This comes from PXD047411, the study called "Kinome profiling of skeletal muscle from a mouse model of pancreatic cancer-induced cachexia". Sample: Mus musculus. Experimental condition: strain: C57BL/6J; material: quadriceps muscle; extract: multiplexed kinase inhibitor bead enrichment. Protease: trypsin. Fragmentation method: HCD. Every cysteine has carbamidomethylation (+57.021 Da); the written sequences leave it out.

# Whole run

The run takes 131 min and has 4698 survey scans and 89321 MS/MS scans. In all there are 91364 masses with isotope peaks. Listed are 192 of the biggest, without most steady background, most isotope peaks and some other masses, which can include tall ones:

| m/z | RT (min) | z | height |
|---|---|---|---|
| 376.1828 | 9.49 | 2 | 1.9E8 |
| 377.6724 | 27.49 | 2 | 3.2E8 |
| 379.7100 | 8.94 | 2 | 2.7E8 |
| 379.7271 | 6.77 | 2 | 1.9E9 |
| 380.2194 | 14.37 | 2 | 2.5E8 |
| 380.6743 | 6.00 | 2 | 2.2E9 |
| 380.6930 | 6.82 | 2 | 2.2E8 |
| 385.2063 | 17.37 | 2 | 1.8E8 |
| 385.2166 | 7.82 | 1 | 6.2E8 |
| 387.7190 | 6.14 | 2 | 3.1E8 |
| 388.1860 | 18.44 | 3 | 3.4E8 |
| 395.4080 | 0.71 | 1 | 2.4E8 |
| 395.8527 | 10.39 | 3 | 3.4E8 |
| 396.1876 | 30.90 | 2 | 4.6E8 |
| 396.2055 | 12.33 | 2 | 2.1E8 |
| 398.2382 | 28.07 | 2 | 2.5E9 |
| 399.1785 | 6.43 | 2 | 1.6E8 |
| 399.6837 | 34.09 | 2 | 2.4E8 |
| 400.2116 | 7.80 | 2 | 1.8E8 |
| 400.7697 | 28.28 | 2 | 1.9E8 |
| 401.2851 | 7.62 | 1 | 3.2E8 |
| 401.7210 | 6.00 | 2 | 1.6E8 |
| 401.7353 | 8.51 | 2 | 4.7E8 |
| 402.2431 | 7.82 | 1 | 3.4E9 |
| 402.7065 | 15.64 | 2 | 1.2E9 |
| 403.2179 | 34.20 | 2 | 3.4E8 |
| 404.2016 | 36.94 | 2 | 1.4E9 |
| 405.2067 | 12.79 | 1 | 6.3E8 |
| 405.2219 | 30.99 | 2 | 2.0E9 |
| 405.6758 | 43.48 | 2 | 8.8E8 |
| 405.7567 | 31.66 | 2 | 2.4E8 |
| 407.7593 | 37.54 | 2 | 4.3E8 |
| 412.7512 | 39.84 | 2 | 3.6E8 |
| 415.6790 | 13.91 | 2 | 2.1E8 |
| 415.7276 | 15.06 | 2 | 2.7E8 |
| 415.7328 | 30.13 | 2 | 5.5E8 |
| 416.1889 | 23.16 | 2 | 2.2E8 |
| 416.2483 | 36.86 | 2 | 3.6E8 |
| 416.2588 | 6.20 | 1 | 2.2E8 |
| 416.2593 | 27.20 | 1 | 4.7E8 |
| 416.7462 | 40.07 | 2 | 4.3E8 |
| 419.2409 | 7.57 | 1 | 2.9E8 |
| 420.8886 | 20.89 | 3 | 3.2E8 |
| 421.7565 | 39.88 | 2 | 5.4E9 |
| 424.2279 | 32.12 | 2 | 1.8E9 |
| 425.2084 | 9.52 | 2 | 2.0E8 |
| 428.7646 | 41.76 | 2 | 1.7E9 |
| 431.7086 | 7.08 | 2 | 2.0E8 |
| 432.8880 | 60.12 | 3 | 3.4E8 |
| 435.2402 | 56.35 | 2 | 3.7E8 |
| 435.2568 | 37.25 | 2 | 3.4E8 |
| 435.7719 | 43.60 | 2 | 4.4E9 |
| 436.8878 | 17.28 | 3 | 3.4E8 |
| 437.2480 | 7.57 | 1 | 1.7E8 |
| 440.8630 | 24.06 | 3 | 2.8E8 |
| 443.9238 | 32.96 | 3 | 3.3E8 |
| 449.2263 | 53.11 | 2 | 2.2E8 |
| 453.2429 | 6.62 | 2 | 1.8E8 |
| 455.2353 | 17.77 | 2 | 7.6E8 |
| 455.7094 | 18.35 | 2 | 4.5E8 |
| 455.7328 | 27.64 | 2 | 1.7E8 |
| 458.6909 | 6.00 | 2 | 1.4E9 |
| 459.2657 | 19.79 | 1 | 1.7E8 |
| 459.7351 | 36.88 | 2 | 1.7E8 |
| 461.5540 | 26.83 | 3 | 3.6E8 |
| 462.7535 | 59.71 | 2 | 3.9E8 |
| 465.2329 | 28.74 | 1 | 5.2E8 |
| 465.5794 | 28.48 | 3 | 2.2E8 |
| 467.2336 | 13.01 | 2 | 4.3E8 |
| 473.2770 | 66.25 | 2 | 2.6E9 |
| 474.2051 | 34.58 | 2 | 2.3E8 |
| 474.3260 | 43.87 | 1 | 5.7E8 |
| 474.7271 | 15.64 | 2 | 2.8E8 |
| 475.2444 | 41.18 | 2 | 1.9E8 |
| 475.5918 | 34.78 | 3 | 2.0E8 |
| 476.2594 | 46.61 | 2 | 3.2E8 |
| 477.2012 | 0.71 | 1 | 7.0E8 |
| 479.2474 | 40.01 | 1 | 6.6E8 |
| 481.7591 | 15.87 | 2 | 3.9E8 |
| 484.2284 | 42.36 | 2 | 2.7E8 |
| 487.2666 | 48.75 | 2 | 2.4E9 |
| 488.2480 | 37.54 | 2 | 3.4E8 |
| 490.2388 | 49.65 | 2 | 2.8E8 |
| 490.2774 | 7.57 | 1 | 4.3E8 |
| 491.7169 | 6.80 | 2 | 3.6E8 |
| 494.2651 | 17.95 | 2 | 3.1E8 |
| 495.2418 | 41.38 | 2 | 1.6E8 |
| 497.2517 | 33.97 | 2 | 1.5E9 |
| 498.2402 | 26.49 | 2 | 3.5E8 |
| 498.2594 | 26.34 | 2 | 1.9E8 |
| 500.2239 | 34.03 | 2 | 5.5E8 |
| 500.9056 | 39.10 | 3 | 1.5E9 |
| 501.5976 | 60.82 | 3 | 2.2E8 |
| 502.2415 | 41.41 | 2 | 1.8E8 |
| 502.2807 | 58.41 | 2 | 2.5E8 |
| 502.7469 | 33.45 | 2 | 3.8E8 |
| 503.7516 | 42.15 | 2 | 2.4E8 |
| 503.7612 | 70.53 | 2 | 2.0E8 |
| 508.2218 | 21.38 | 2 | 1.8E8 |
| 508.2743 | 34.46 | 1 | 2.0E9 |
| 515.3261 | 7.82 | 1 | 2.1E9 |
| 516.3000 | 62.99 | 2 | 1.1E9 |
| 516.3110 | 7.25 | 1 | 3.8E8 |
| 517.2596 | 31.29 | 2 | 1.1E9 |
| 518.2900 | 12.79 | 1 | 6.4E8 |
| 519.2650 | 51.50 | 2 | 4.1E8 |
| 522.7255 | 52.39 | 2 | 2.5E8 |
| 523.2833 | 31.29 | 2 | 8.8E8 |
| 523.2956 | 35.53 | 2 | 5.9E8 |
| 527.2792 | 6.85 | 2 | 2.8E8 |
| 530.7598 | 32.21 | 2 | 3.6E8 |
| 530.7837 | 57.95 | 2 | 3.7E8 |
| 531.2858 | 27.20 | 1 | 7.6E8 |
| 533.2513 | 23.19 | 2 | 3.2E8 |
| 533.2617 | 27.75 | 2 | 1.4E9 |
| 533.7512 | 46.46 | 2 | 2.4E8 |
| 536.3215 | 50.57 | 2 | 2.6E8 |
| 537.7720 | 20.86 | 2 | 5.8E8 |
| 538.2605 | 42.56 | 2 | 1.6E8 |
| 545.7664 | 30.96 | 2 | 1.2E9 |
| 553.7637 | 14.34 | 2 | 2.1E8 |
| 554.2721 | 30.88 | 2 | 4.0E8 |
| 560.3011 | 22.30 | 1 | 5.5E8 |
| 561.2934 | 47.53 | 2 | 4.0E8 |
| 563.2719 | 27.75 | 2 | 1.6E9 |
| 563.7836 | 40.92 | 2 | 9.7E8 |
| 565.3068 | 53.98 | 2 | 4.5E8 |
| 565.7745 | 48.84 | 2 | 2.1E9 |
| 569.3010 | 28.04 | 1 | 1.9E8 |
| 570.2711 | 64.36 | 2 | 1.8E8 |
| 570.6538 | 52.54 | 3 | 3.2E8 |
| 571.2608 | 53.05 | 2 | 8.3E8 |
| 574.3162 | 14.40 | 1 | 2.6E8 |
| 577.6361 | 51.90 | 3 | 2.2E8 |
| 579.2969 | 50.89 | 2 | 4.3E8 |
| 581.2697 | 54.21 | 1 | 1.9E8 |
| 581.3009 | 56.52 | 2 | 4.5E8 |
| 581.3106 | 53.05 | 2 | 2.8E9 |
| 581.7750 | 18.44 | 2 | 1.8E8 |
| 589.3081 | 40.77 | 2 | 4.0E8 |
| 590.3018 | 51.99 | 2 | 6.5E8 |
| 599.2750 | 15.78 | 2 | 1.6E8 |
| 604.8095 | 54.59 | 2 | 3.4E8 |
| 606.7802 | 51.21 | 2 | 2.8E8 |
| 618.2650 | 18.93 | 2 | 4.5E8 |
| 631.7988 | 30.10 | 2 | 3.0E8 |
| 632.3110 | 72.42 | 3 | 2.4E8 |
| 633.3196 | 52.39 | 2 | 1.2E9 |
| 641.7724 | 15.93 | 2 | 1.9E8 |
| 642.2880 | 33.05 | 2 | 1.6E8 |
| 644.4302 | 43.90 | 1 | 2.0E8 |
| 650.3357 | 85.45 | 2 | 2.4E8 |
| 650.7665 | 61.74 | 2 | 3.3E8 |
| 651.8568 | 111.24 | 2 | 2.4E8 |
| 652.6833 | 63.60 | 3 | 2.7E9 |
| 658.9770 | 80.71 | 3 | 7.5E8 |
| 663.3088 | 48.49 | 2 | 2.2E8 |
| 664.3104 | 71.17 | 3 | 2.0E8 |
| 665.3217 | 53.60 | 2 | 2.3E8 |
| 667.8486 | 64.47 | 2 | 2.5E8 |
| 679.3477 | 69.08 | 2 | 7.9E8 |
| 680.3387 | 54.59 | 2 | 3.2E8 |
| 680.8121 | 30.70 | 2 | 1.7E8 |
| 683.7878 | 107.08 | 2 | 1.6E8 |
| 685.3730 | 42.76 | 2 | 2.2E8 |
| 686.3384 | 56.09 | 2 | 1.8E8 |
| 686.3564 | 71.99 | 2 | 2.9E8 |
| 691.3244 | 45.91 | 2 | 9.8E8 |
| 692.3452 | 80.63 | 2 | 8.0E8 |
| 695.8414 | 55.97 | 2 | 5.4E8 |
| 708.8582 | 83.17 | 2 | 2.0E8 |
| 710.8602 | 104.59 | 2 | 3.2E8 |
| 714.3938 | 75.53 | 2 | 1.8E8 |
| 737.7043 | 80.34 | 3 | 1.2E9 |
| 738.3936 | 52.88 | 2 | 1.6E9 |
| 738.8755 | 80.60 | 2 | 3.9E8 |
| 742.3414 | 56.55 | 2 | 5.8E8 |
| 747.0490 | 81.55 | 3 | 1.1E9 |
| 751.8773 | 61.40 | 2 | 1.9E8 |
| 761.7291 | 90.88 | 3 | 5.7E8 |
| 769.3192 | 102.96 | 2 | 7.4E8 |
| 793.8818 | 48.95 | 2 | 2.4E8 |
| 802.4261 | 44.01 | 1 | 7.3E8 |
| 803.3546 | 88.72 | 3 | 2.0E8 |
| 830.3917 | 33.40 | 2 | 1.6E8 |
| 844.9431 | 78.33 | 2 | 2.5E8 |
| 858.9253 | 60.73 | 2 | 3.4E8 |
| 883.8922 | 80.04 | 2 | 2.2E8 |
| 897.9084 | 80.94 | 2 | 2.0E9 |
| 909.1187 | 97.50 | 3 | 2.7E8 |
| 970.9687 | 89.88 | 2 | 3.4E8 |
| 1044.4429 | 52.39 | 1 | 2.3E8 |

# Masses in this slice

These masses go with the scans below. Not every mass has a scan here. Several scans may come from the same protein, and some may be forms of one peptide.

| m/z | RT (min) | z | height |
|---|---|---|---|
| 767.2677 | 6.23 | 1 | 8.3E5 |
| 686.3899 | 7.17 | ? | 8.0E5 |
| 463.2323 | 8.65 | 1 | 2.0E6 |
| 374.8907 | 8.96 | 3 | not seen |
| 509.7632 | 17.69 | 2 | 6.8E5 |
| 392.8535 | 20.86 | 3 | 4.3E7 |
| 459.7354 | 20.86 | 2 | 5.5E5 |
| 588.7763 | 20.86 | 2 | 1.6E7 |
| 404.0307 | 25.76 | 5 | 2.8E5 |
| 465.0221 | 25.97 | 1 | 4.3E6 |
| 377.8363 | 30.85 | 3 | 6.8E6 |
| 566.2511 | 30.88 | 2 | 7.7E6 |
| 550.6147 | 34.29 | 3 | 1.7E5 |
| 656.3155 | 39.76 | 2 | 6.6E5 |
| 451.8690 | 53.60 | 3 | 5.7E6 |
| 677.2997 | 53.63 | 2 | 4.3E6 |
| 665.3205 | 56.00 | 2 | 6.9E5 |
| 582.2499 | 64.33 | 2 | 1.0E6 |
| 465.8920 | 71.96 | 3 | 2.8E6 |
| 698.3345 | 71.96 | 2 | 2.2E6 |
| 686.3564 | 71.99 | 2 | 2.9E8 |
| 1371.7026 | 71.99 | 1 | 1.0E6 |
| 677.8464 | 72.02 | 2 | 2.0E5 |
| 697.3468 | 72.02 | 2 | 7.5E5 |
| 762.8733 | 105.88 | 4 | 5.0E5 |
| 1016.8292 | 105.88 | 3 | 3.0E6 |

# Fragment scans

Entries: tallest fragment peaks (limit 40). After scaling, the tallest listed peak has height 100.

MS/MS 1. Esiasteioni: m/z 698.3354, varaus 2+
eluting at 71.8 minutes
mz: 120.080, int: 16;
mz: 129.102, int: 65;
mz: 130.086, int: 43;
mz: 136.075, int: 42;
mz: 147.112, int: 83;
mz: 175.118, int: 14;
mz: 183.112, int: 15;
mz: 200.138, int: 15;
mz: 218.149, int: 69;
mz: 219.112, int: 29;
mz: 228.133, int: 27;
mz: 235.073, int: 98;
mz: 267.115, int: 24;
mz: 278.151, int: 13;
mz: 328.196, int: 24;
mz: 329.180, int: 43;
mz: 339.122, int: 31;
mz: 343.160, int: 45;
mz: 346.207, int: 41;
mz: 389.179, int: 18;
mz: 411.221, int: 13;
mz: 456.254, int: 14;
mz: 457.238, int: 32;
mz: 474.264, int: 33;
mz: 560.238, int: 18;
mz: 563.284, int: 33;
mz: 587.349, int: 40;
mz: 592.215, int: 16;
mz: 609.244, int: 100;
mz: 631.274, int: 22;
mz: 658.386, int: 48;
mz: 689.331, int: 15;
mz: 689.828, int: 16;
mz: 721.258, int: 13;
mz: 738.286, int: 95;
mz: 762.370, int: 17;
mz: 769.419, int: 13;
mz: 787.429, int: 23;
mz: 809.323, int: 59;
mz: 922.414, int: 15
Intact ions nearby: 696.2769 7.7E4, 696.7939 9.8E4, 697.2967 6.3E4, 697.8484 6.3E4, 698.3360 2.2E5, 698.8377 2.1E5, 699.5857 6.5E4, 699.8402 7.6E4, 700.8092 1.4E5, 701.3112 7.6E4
Interpreted peaks: 129.10 = y1-H2O, 130.09 = y1-NH3, 147.11 = y1, 200.14 = a2, 218.15 = y2, 228.13 = b2, 328.20 = y3-H2O, 329.18 = y3-NH3, 343.16 = b3, 346.21 = y3, 456.25 = y4-H2O, 457.24 = y4-NH3, 474.26 = y4, 587.35 = y5, 592.22 = b5-NH3, 609.24 = b5, 658.39 = y6, 689.33 = precursor-H2O++, 689.83 = precursor-NH3++, 721.26 = b6-NH3, 738.29 = b6, 769.42 = y7-H2O, 787.43 = y7, 809.32 = b7, 922.41 = b8
What it could be:
1. LNDLEEALQQAK plus an aluminium ion in place of three protons (+23.958 Da), site not determined	very likely, 90%

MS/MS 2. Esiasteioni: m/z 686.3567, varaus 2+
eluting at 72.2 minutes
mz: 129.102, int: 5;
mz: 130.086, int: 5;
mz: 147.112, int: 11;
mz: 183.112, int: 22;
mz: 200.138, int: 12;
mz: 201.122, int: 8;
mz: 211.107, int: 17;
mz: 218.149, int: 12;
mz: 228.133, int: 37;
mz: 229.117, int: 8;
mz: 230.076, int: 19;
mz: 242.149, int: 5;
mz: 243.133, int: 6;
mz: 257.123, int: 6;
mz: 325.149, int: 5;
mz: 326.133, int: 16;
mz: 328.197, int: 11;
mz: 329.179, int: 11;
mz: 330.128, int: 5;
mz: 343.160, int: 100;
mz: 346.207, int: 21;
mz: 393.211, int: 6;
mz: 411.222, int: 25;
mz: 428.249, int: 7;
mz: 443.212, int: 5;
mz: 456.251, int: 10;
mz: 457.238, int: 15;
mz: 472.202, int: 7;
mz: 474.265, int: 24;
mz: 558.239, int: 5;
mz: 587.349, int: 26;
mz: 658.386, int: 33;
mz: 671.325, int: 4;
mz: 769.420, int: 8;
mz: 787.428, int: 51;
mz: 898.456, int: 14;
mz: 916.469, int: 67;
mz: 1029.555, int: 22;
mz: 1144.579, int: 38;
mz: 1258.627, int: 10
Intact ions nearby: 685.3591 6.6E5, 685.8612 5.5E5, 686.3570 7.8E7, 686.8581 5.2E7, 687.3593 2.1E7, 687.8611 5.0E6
Relative to scan 1, this peptide measures about 23.96 Da lighter. The peaks in common include scan 1's b3, y1, y2, y3, y4, y5, y6 and y7. Shifted by that mass: scan 1's b8 to 898.46.
Interpreted peaks: 129.10 = y1-H2O, 130.09 = y1-NH3, 147.11 = y1, 200.14 = a2, 201.12 = y2-NH3, 211.11 = b2-NH3, 218.15 = y2, 228.13 = b2, 229.12 = int(DL), 230.08 = int(ND), 242.15 = int(LQ), 243.13 = int(LE), 257.12 = int(QQ), 325.15 = b3-H2O, 326.13 = b3-NH3, 328.20 = y3-H2O, 329.18 = y3-NH3, 330.13 = int(EEA), 343.16 = b3, 346.21 = y3, 443.21 = int(LEEA), 457.24 = y4-NH3, 472.20 = int(NDLE), 474.27 = y4, 587.35 = y5, 658.39 = y6, 769.42 = y7-H2O, 787.43 = y7, 898.46 = b8, 916.47 = y8, 1029.56 = y9, 1144.58 = y10, 1258.63 = y11
What it could be:
1. LNDLEEALQQAK	near certain, 99%

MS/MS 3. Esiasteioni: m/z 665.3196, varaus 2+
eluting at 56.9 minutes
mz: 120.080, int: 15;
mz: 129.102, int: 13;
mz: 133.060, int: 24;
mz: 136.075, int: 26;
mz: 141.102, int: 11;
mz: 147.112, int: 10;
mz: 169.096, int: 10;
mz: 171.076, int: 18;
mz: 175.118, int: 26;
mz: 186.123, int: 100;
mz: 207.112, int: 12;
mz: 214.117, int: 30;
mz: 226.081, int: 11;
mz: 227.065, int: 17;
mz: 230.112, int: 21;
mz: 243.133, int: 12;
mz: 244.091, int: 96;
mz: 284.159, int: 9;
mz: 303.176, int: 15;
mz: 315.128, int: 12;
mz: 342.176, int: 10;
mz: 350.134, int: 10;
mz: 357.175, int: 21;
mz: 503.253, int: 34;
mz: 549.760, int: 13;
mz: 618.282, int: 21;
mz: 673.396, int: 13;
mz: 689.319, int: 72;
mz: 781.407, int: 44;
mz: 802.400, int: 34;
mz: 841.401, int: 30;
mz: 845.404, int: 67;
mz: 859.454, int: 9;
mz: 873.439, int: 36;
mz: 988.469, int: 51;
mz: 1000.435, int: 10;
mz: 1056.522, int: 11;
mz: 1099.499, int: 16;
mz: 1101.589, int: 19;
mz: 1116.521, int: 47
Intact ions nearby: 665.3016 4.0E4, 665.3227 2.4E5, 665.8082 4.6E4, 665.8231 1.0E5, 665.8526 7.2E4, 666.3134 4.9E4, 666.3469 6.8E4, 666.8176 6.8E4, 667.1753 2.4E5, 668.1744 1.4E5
Interpreted peaks: 175.12 = y1, 186.12 = a2, 214.12 = b2, 244.09 = int(QD), 303.18 = y2, 315.13 = int(QDA), 342.18 = b3, 503.25 = y4, 549.76 = y10-H2O++, 618.28 = y5, 689.32 = y6, 802.40 = y7, 873.44 = y8, 988.47 = y9, 1099.50 = y10-NH3, 1116.52 = y10
What it could be:
1. NVQDAIADAEQR	near certain, 99%

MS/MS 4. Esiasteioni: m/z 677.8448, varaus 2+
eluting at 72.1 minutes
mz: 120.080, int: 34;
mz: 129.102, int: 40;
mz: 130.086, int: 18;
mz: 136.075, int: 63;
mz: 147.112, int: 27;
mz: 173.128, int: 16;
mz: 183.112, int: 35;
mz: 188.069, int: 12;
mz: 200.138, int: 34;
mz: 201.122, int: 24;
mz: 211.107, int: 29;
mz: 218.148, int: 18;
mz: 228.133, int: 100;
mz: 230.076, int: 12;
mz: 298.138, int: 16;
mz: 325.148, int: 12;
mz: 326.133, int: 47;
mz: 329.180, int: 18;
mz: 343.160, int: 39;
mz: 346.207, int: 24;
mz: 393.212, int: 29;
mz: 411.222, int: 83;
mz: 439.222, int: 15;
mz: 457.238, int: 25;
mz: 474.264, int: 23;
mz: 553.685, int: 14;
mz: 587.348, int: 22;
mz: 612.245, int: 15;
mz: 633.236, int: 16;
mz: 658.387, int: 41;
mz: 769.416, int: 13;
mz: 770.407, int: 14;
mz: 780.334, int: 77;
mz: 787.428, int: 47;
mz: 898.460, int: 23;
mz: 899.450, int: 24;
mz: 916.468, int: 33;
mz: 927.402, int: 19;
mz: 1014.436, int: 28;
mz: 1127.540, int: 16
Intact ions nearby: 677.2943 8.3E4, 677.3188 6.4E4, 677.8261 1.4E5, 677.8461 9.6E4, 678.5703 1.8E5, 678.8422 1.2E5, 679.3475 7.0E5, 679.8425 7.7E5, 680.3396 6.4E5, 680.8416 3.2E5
Interpreted peaks: none made
What it could be: unknown

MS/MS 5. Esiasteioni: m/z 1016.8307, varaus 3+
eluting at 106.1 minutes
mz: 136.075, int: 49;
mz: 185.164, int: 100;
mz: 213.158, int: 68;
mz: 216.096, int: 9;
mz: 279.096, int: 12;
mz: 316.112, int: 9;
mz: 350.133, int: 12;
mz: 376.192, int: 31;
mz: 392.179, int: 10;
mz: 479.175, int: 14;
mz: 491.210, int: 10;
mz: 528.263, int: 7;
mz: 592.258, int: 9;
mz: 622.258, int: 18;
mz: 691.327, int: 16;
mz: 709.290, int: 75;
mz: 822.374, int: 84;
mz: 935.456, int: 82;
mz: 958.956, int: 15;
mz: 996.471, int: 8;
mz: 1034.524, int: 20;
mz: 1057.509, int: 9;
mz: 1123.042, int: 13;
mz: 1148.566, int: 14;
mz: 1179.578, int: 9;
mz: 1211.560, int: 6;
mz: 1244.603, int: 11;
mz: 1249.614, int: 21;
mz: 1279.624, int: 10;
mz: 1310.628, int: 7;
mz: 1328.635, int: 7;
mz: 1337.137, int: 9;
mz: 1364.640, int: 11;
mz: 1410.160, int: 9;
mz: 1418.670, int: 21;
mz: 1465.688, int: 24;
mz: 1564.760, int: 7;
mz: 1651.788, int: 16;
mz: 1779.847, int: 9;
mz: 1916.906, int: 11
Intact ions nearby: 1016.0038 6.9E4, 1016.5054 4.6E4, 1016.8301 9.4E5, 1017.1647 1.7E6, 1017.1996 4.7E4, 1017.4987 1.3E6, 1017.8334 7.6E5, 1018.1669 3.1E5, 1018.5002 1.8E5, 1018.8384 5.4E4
Interpreted peaks: 136.08 = Imm-Y, 185.16 = a2, 213.16 = b2, 216.10 = int(SQ), 279.10 = int(YD), 316.11 = int(DAE), 350.13 = int(YDA), 376.19 = y3, 392.18 = int(LYD), 479.18 = int(YDAE), 622.26 = y5, 691.33 = b6, 709.29 = y6, 822.37 = y7, 935.46 = y8, 958.96 = y17++, 1034.52 = y9, 1057.51 = b19++, 1123.04 = y20++, 1148.57 = y10, 1179.58 = y21++, 1249.61 = y11, 1328.64 = b24-NH3++, 1364.64 = y12, 1410.16 = y25-NH3++, 1418.67 = y25++, 1465.69 = y13, 1564.76 = y14, 1651.79 = y15, 1779.85 = y16, 1916.91 = y17
What it could be:
1. VLYDAEISQIHQSVTDTNVILSMDNSR	near certain, 99%

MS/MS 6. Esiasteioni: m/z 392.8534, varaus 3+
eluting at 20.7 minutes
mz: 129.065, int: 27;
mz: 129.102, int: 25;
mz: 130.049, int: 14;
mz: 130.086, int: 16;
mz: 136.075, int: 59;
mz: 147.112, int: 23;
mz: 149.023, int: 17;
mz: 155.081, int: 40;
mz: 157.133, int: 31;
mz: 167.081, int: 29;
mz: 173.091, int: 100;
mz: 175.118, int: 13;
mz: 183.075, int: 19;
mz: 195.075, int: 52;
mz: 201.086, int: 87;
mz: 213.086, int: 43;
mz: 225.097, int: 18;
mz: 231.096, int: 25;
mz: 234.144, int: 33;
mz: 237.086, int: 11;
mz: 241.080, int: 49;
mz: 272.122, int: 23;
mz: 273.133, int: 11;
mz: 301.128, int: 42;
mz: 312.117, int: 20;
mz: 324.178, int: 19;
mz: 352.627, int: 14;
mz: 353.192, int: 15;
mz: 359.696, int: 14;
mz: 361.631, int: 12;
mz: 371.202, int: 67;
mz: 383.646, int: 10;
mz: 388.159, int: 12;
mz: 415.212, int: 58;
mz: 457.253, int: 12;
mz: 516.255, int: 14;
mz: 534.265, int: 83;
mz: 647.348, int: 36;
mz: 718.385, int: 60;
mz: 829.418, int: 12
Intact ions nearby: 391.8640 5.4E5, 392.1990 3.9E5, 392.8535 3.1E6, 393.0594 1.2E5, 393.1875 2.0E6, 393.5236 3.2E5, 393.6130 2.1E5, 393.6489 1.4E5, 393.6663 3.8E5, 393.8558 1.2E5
Interpreted peaks: 129.10 = y1-H2O, 130.09 = y1-NH3, 136.08 = Imm-Y, 147.11 = y1, 173.09 = int(EA-CO), 183.08 = int(EA-H2O), 201.09 = int(EA), 225.10 = int(HS), 231.10 = a2, 234.14 = y2, 241.08 = b2-H2O, 272.12 = int(AEA), 273.13 = int(YH-CO), 301.13 = int(YH), 312.12 = b3-H2O, 324.18 = y5++, 353.19 = y3-H2O, 359.70 = y6++, 371.20 = y3, 388.16 = int(YHS), 415.21 = y7-H2O++, 516.26 = y4-H2O, 534.27 = y4, 647.35 = y5, 718.39 = y6, 829.42 = y7-H2O
What it could be:
1. EEAEALYHSK	near certain, 99%

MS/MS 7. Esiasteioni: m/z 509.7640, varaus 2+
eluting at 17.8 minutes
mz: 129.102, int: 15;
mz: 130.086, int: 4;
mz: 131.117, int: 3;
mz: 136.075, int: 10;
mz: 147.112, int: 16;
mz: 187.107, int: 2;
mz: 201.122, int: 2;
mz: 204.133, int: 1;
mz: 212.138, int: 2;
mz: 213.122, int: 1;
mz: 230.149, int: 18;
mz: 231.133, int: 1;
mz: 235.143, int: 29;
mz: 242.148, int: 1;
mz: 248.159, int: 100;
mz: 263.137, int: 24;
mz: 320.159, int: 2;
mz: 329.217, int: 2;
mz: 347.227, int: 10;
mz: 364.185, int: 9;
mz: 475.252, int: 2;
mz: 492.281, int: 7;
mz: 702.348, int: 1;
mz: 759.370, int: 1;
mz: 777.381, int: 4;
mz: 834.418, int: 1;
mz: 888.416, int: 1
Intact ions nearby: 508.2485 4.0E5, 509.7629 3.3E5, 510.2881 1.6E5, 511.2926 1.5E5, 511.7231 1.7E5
Interpreted peaks: 129.10 = y1-H2O, 130.09 = y1-NH3, 147.11 = y1, 242.15 = b2, 702.35 = y6-H2O, 759.37 = y7-H2O, 777.38 = y7, 888.42 = y8-NH3
What it could be:
1. LQGEIAHVK plus an aluminium ion in place of three protons (+23.958 Da), site not determined	toss-up, 40%
2. another sequence or form	toss-up, 60%

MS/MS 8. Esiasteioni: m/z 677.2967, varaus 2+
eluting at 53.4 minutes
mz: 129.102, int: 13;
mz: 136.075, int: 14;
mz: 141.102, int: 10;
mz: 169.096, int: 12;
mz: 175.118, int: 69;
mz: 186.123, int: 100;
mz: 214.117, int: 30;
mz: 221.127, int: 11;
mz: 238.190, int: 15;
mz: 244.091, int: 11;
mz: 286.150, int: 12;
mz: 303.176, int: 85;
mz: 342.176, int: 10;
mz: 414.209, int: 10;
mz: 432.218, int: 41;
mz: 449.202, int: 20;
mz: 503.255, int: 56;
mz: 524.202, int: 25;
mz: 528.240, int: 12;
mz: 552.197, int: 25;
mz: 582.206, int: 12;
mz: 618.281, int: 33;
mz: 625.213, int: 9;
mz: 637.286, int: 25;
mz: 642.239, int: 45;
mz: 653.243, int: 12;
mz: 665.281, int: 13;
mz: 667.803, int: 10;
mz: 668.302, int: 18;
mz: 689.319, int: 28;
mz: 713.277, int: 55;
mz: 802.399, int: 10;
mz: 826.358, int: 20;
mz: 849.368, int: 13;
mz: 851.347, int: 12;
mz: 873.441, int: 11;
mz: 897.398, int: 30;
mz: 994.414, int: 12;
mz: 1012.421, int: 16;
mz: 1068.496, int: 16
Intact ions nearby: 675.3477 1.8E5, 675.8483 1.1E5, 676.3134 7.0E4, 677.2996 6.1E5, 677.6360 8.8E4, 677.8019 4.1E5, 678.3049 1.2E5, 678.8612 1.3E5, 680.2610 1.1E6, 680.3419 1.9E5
Compared with scan 3, the neutral mass is about 23.95 Da heavier. Shared peaks include scan 3's b3, y1, y2, y4, y5, y6, y7 and y8. Shifted by that mass: that scan's y9 to 1012.42.
Interpreted peaks: 175.12 = y1, 186.12 = a2, 214.12 = b2, 286.15 = y2-NH3, 303.18 = y2, 342.18 = b3, 414.21 = y3-H2O, 432.22 = y3, 503.26 = y4, 524.20 = a5, 552.20 = b5, 618.28 = y5, 637.29 = a6, 665.28 = b6, 689.32 = y6, 802.40 = y7, 851.35 = b8, 873.44 = y8, 994.41 = y9-H2O, 1012.42 = y9
What it could be:
1. NVQDAIADAEQR plus an aluminium ion in place of three protons (+23.958 Da), site not determined	very likely, 90%

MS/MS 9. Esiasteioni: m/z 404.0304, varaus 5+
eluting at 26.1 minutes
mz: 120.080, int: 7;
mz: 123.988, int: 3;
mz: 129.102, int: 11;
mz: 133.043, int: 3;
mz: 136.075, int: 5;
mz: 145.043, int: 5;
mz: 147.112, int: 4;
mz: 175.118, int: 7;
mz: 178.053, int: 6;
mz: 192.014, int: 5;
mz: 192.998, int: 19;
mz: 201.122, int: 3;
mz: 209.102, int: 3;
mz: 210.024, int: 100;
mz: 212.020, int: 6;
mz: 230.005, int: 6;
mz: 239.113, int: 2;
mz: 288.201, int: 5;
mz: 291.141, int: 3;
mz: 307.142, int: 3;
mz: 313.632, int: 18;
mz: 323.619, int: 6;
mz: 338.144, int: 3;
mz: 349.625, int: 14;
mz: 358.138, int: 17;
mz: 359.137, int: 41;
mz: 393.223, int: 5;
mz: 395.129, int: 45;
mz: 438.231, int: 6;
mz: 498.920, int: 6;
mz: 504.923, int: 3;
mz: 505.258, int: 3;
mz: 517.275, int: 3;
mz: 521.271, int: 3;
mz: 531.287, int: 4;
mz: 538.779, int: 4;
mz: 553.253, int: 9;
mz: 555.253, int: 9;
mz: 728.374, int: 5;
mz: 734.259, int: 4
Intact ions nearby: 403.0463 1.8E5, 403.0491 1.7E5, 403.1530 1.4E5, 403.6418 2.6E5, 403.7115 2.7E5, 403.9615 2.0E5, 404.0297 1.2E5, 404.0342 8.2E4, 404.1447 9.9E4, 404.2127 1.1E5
Interpreted peaks: none made
What it could be: no confident match

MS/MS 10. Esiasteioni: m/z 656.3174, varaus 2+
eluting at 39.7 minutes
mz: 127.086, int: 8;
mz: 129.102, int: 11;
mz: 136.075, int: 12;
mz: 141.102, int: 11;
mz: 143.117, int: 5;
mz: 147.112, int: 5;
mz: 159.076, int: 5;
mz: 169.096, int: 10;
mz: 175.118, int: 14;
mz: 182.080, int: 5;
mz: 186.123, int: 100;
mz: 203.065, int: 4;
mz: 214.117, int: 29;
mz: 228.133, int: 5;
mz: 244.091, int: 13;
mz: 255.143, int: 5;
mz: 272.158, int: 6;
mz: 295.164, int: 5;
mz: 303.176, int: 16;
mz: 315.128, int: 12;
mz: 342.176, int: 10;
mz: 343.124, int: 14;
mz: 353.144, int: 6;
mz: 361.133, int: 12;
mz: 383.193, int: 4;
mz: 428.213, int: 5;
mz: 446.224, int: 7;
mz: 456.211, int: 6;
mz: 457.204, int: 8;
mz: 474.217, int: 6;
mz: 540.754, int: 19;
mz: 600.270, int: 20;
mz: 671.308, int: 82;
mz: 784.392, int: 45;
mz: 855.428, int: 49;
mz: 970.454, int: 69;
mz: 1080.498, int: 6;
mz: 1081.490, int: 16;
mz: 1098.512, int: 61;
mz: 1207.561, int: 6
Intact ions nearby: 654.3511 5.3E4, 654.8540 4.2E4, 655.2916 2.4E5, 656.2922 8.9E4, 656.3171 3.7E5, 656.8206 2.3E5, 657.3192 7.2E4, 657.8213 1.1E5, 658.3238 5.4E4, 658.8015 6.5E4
Against scan 3, this peptide measures about 18.00 Da lighter. The peaks in common include scan 3's b2, b3, y1 and y2. Moved by the same mass: scan 3's y5 to 600.27, y6 to 671.31, y7 to 784.39, y8 to 855.43, y9 to 970.45.
Interpreted peaks: 175.12 = y1, 186.12 = a2, 214.12 = b2, 228.13 = int(VQ), 244.09 = int(QD), 303.18 = y2, 315.13 = int(QDA), 342.18 = b3, 428.21 = y8++, 457.20 = b4, 540.75 = y10-H2O++, 600.27 = y5, 671.31 = y6, 784.39 = y7, 855.43 = y8, 970.45 = y9, 1080.50 = y10-H2O, 1081.49 = y10-NH3, 1098.51 = y10
What it could be:
1. NVQDAIAD[Dehydrated]AEQR	likely, 70%
2. NVQDAIADAE[Dehydrated]QR	long shot, 20%
The peaks do not settle the modification site.

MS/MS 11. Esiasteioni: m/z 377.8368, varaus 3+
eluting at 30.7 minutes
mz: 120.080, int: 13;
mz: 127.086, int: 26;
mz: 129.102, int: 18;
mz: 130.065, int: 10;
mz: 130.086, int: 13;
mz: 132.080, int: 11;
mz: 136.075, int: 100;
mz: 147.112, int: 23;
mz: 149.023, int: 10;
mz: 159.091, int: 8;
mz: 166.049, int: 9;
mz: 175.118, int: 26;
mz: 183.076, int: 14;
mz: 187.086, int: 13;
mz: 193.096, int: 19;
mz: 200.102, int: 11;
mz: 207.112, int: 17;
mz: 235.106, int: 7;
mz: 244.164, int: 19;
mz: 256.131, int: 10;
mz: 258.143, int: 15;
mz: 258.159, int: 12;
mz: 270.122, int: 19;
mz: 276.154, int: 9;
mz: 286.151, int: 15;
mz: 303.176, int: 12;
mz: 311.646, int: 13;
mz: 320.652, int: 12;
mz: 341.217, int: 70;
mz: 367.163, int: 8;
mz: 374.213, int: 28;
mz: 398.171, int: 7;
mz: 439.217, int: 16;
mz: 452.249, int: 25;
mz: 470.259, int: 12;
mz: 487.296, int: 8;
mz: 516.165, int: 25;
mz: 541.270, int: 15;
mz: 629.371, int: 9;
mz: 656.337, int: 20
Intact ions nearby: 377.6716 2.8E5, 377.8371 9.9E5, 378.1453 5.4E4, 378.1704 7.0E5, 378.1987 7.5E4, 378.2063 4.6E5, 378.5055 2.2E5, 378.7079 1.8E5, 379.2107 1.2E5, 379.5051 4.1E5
Interpreted peaks: 136.08 = Imm-Y, 175.12 = y1, 183.08 = b2-NH3, 200.10 = b2, 286.15 = y2-NH3, 303.18 = y2, 374.21 = y3, 487.30 = y4, 516.17 = b4
What it could be:
1. AQYEEIAQR + an aluminium ion in place of three protons (+23.958 Da) (site open)	very likely, 90%

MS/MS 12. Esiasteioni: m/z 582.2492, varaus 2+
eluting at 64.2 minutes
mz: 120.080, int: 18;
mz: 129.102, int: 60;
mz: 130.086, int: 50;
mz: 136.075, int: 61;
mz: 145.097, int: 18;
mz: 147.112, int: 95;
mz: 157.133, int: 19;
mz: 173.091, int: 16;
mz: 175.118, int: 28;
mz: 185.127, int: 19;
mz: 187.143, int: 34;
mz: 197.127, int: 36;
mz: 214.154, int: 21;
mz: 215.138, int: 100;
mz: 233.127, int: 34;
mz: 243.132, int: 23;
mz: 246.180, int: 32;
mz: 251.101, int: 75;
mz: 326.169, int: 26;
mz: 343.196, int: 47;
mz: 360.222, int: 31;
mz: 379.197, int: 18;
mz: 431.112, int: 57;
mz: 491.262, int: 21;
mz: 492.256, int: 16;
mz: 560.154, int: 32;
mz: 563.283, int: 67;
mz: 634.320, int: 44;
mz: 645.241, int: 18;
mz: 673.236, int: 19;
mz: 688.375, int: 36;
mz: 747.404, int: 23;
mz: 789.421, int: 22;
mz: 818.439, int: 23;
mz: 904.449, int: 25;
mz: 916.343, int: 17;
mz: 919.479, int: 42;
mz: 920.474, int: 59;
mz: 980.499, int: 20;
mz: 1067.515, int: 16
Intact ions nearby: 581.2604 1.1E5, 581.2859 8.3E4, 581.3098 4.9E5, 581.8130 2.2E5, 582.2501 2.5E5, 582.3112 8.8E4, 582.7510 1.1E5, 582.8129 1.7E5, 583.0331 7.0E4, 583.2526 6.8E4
Interpreted peaks: 129.10 = y1-H2O, 130.09 = y1-NH3, 136.08 = Imm-Y, 147.11 = y1, 246.18 = y2, 251.10 = a2, 343.20 = y3-NH3, 360.22 = y3, 491.26 = y4, 560.15 = b4, 645.24 = a5, 673.24 = b5
What it could be:
1. DYQELMNVK, carrying an aluminium ion in place of three protons (+23.958 Da) at an undetermined site	very likely, 90%

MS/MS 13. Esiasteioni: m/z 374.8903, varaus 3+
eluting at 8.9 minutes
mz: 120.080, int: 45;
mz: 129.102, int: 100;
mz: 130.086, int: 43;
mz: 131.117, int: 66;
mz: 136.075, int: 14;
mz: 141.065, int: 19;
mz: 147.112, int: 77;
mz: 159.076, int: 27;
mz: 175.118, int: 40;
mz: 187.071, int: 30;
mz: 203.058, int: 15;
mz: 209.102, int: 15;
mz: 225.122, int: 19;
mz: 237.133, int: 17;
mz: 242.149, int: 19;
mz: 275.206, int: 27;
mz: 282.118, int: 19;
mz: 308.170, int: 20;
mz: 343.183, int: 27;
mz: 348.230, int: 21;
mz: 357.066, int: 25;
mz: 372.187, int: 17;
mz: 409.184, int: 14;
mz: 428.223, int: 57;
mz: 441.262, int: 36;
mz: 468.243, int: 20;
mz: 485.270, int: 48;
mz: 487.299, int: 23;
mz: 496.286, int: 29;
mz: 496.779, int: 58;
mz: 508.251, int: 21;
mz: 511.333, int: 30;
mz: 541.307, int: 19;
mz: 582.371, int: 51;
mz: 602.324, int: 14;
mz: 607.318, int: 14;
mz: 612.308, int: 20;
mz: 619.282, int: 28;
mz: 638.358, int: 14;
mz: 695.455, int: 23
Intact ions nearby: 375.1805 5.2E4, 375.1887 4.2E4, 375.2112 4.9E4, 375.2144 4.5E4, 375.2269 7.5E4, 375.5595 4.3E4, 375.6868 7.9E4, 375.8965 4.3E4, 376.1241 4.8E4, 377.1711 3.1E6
Interpreted peaks: 129.10 = y1-H2O, 130.09 = y1-NH3, 147.11 = y1, 225.12 = b2-NH3, 242.15 = b2, 275.21 = y2, 308.17 = int(AHV), 348.23 = y6++, 441.26 = y8++, 496.29 = y9-H2O++, 496.78 = y9-NH3++, 511.33 = y4, 582.37 = y5, 695.46 = y6
What it could be:
1. LQGEIAHVKK	near certain, 99%

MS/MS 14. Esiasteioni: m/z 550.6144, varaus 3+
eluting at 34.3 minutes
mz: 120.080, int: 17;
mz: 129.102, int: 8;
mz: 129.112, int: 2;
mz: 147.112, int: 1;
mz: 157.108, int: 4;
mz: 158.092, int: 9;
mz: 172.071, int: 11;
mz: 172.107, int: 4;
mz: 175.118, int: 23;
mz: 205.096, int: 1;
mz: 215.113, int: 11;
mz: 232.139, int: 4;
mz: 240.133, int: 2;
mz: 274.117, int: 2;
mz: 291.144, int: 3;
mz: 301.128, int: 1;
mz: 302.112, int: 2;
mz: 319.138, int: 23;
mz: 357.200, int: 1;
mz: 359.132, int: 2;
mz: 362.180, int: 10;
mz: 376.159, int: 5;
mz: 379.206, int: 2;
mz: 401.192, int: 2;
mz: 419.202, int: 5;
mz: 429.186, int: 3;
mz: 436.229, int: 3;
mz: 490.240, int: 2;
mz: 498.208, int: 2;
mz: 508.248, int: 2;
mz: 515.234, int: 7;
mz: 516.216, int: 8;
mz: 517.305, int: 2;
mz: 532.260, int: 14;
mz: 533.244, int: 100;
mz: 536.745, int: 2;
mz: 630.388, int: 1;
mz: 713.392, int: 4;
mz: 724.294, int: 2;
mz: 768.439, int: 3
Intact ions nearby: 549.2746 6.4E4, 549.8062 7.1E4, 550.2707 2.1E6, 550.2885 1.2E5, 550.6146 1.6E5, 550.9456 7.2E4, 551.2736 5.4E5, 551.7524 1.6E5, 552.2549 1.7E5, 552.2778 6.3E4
Interpreted peaks: 129.11 = Imm-R, 157.11 = y1-H2O, 158.09 = y1-NH3, 175.12 = y1, 517.31 = y5, 630.39 = y6, 724.29 = b7
What it could be:
1. GHNTGEQPAQLGLATR	very likely, 90%

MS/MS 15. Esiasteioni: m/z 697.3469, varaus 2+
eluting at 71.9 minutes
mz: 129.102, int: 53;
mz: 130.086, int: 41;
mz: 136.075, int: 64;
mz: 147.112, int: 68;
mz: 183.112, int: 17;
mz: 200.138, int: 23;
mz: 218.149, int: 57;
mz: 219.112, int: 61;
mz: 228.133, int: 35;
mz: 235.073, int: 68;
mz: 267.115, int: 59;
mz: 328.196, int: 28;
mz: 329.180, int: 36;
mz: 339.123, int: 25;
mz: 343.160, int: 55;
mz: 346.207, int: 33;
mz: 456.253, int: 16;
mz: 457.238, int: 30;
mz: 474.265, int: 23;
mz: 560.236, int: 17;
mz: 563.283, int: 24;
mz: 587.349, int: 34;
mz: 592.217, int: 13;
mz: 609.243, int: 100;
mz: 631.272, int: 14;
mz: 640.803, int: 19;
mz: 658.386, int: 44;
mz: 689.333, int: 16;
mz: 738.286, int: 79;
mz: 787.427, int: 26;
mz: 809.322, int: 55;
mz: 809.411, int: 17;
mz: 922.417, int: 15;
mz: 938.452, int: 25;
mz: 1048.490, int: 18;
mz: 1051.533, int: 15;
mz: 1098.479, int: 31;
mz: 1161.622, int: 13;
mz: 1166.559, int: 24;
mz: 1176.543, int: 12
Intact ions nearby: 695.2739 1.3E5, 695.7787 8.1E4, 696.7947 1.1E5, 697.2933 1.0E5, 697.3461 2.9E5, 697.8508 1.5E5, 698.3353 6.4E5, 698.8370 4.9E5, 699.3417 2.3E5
Relative to scan 2, the neutral mass is about 21.98 Da heavier. Recurring here: that scan's b3, y1, y2, y3, y4, y5, y6 and y7. Moved by the same mass: scan 2's y8 to 938.45, y9 to 1051.53, y10 to 1166.56.
Interpreted peaks: 129.10 = y1-H2O, 130.09 = y1-NH3, 147.11 = y1, 200.14 = a2, 218.15 = y2, 228.13 = b2, 328.20 = y3-H2O, 329.18 = y3-NH3, 343.16 = b3, 346.21 = y3, 456.25 = y4-H2O, 457.24 = y4-NH3, 474.27 = y4, 587.35 = y5, 640.80 = y11++, 658.39 = y6, 787.43 = y7, 938.45 = y8, 1048.49 = b9, 1051.53 = y9, 1166.56 = y10, 1176.54 = b10
What it could be:
1. LNDLEEALQQAK plus a sodium ion in place of a proton (+21.982 Da), site not determined	very likely, 90%

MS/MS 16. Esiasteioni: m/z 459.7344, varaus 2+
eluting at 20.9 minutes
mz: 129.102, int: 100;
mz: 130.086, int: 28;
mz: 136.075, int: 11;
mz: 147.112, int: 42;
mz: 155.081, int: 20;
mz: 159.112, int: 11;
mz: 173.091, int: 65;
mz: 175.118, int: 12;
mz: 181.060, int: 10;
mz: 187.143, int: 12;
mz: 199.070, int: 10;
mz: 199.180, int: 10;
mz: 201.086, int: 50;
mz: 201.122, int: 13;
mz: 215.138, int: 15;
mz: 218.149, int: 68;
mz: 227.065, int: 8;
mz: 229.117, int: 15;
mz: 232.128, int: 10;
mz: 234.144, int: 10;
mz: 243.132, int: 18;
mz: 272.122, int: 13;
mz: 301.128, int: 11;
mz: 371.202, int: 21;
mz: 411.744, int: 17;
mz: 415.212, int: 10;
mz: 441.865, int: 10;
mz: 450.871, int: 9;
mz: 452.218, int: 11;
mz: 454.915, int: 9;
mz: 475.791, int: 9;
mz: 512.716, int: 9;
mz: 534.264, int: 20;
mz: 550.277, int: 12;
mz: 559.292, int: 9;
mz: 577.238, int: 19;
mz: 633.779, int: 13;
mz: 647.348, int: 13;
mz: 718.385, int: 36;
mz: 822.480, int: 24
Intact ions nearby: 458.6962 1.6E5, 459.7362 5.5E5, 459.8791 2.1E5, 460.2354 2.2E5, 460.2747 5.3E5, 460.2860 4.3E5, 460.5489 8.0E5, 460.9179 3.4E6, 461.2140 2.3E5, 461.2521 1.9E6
Against scan 6, this peptide measures about 258.08 Da lighter. The two peak together, so the shorter may have broken off the longer in the ion source. Recurring here: scan 6's y1, y2, y3, y4, y5 and y6.
Interpreted peaks: 129.10 = y1-H2O, 130.09 = y1-NH3, 136.08 = Imm-Y, 147.11 = y1, 173.09 = a2, 201.09 = b2, 234.14 = y2, 272.12 = b3, 371.20 = y3, 415.21 = y7-H2O++, 534.26 = y4, 647.35 = y5, 718.39 = y6
What it could be:
1. AEALYHSK	near certain, 99%

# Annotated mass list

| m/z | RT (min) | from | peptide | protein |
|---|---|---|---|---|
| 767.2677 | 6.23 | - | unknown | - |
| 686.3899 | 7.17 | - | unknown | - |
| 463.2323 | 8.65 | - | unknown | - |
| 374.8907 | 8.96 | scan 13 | LQGEIAHVKK | KRT2 of Homo sapiens (or a close relative), a contaminant |
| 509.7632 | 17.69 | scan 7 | LQGEIAHVK, carrying an aluminium ion in place of three protons (+23.958 Da) at an undetermined site (only a guess) | KRT2 of Homo sapiens (or a close relative), a contaminant, if the peptide is right |
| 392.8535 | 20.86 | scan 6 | EEAEALYHSK | KRT2 of Homo sapiens (or a close relative), a contaminant |
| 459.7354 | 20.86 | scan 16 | AEALYHSK | KRT2 of Homo sapiens (or a close relative), a contaminant |
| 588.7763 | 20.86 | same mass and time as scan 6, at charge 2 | EEAEALYHSK | KRT2 of Homo sapiens (or a close relative), a contaminant |
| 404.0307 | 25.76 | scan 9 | unknown | - |
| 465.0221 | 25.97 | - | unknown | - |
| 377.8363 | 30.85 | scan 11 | AQYEEIAQR plus an aluminium ion in place of three protons (+23.958 Da), site not determined | KRT2 of Homo sapiens (or a close relative), a contaminant |
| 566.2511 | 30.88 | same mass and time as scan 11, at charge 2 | AQYEEIAQR, carrying an aluminium ion in place of three protons (+23.958 Da) at an undetermined site | KRT2 of Homo sapiens (or a close relative), a contaminant |
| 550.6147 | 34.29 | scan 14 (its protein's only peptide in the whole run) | GHNTGEQPAQLGLATR | Lpin1 (rests on one peptide) |
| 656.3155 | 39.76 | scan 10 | NVQDAIAD[Dehydrated]AEQR (site uncertain) | KRT2 of Homo sapiens (or a close relative), a contaminant |
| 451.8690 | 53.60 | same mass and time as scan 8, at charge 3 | NVQDAIADAEQR with an aluminium ion in place of three protons (+23.958 Da); the site is not settled | KRT2 of Homo sapiens (or a close relative), a contaminant |
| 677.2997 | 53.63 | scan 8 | NVQDAIADAEQR with an aluminium ion in place of three protons (+23.958 Da); the site is not settled | KRT2 of Homo sapiens (or a close relative), a contaminant |
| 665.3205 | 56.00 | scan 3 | NVQDAIADAEQR | KRT2 of Homo sapiens (or a close relative), a contaminant |
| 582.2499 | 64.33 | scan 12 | DYQELMNVK and an aluminium ion in place of three protons (+23.958 Da), position not fixed by the fragments | KRT2 of Homo sapiens (or a close relative), a contaminant |
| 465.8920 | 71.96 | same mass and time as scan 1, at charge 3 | LNDLEEALQQAK and an aluminium ion in place of three protons (+23.958 Da), position not fixed by the fragments | KRT2 of Homo sapiens (or a close relative), a contaminant |
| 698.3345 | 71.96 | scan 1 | LNDLEEALQQAK and an aluminium ion in place of three protons (+23.958 Da), position not fixed by the fragments | KRT2 of Homo sapiens (or a close relative), a contaminant |
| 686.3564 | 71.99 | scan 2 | LNDLEEALQQAK | KRT2 of Homo sapiens (or a close relative), a contaminant |
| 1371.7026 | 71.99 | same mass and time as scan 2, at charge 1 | LNDLEEALQQAK | KRT2 of Homo sapiens (or a close relative), a contaminant |
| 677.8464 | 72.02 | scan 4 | unknown | - |
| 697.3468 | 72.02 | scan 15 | LNDLEEALQQAK + a sodium ion in place of a proton (+21.982 Da) (site open) | KRT2 of Homo sapiens (or a close relative), a contaminant |
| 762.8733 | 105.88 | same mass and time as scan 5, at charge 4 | VLYDAEISQIHQSVTDTNVILSMDNSR | KRT2 of Homo sapiens (or a close relative), a contaminant |
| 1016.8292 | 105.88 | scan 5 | VLYDAEISQIHQSVTDTNVILSMDNSR | KRT2 of Homo sapiens (or a close relative), a contaminant |

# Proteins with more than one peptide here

- Scans 1, 2, 3, 5, 6, 8, 10, 11, 12, 13, 15 and 16: 8 peptides of Keratin, type II cytoskeletal 2 epidermal (KRT2, P35908, Homo sapiens), a common contaminant. These scans cover residues 315-341, 354-362, 365-374, 406-415, 419-430, 442-453 and 462-470 of its 639 residues. Scan 7 may belong here too.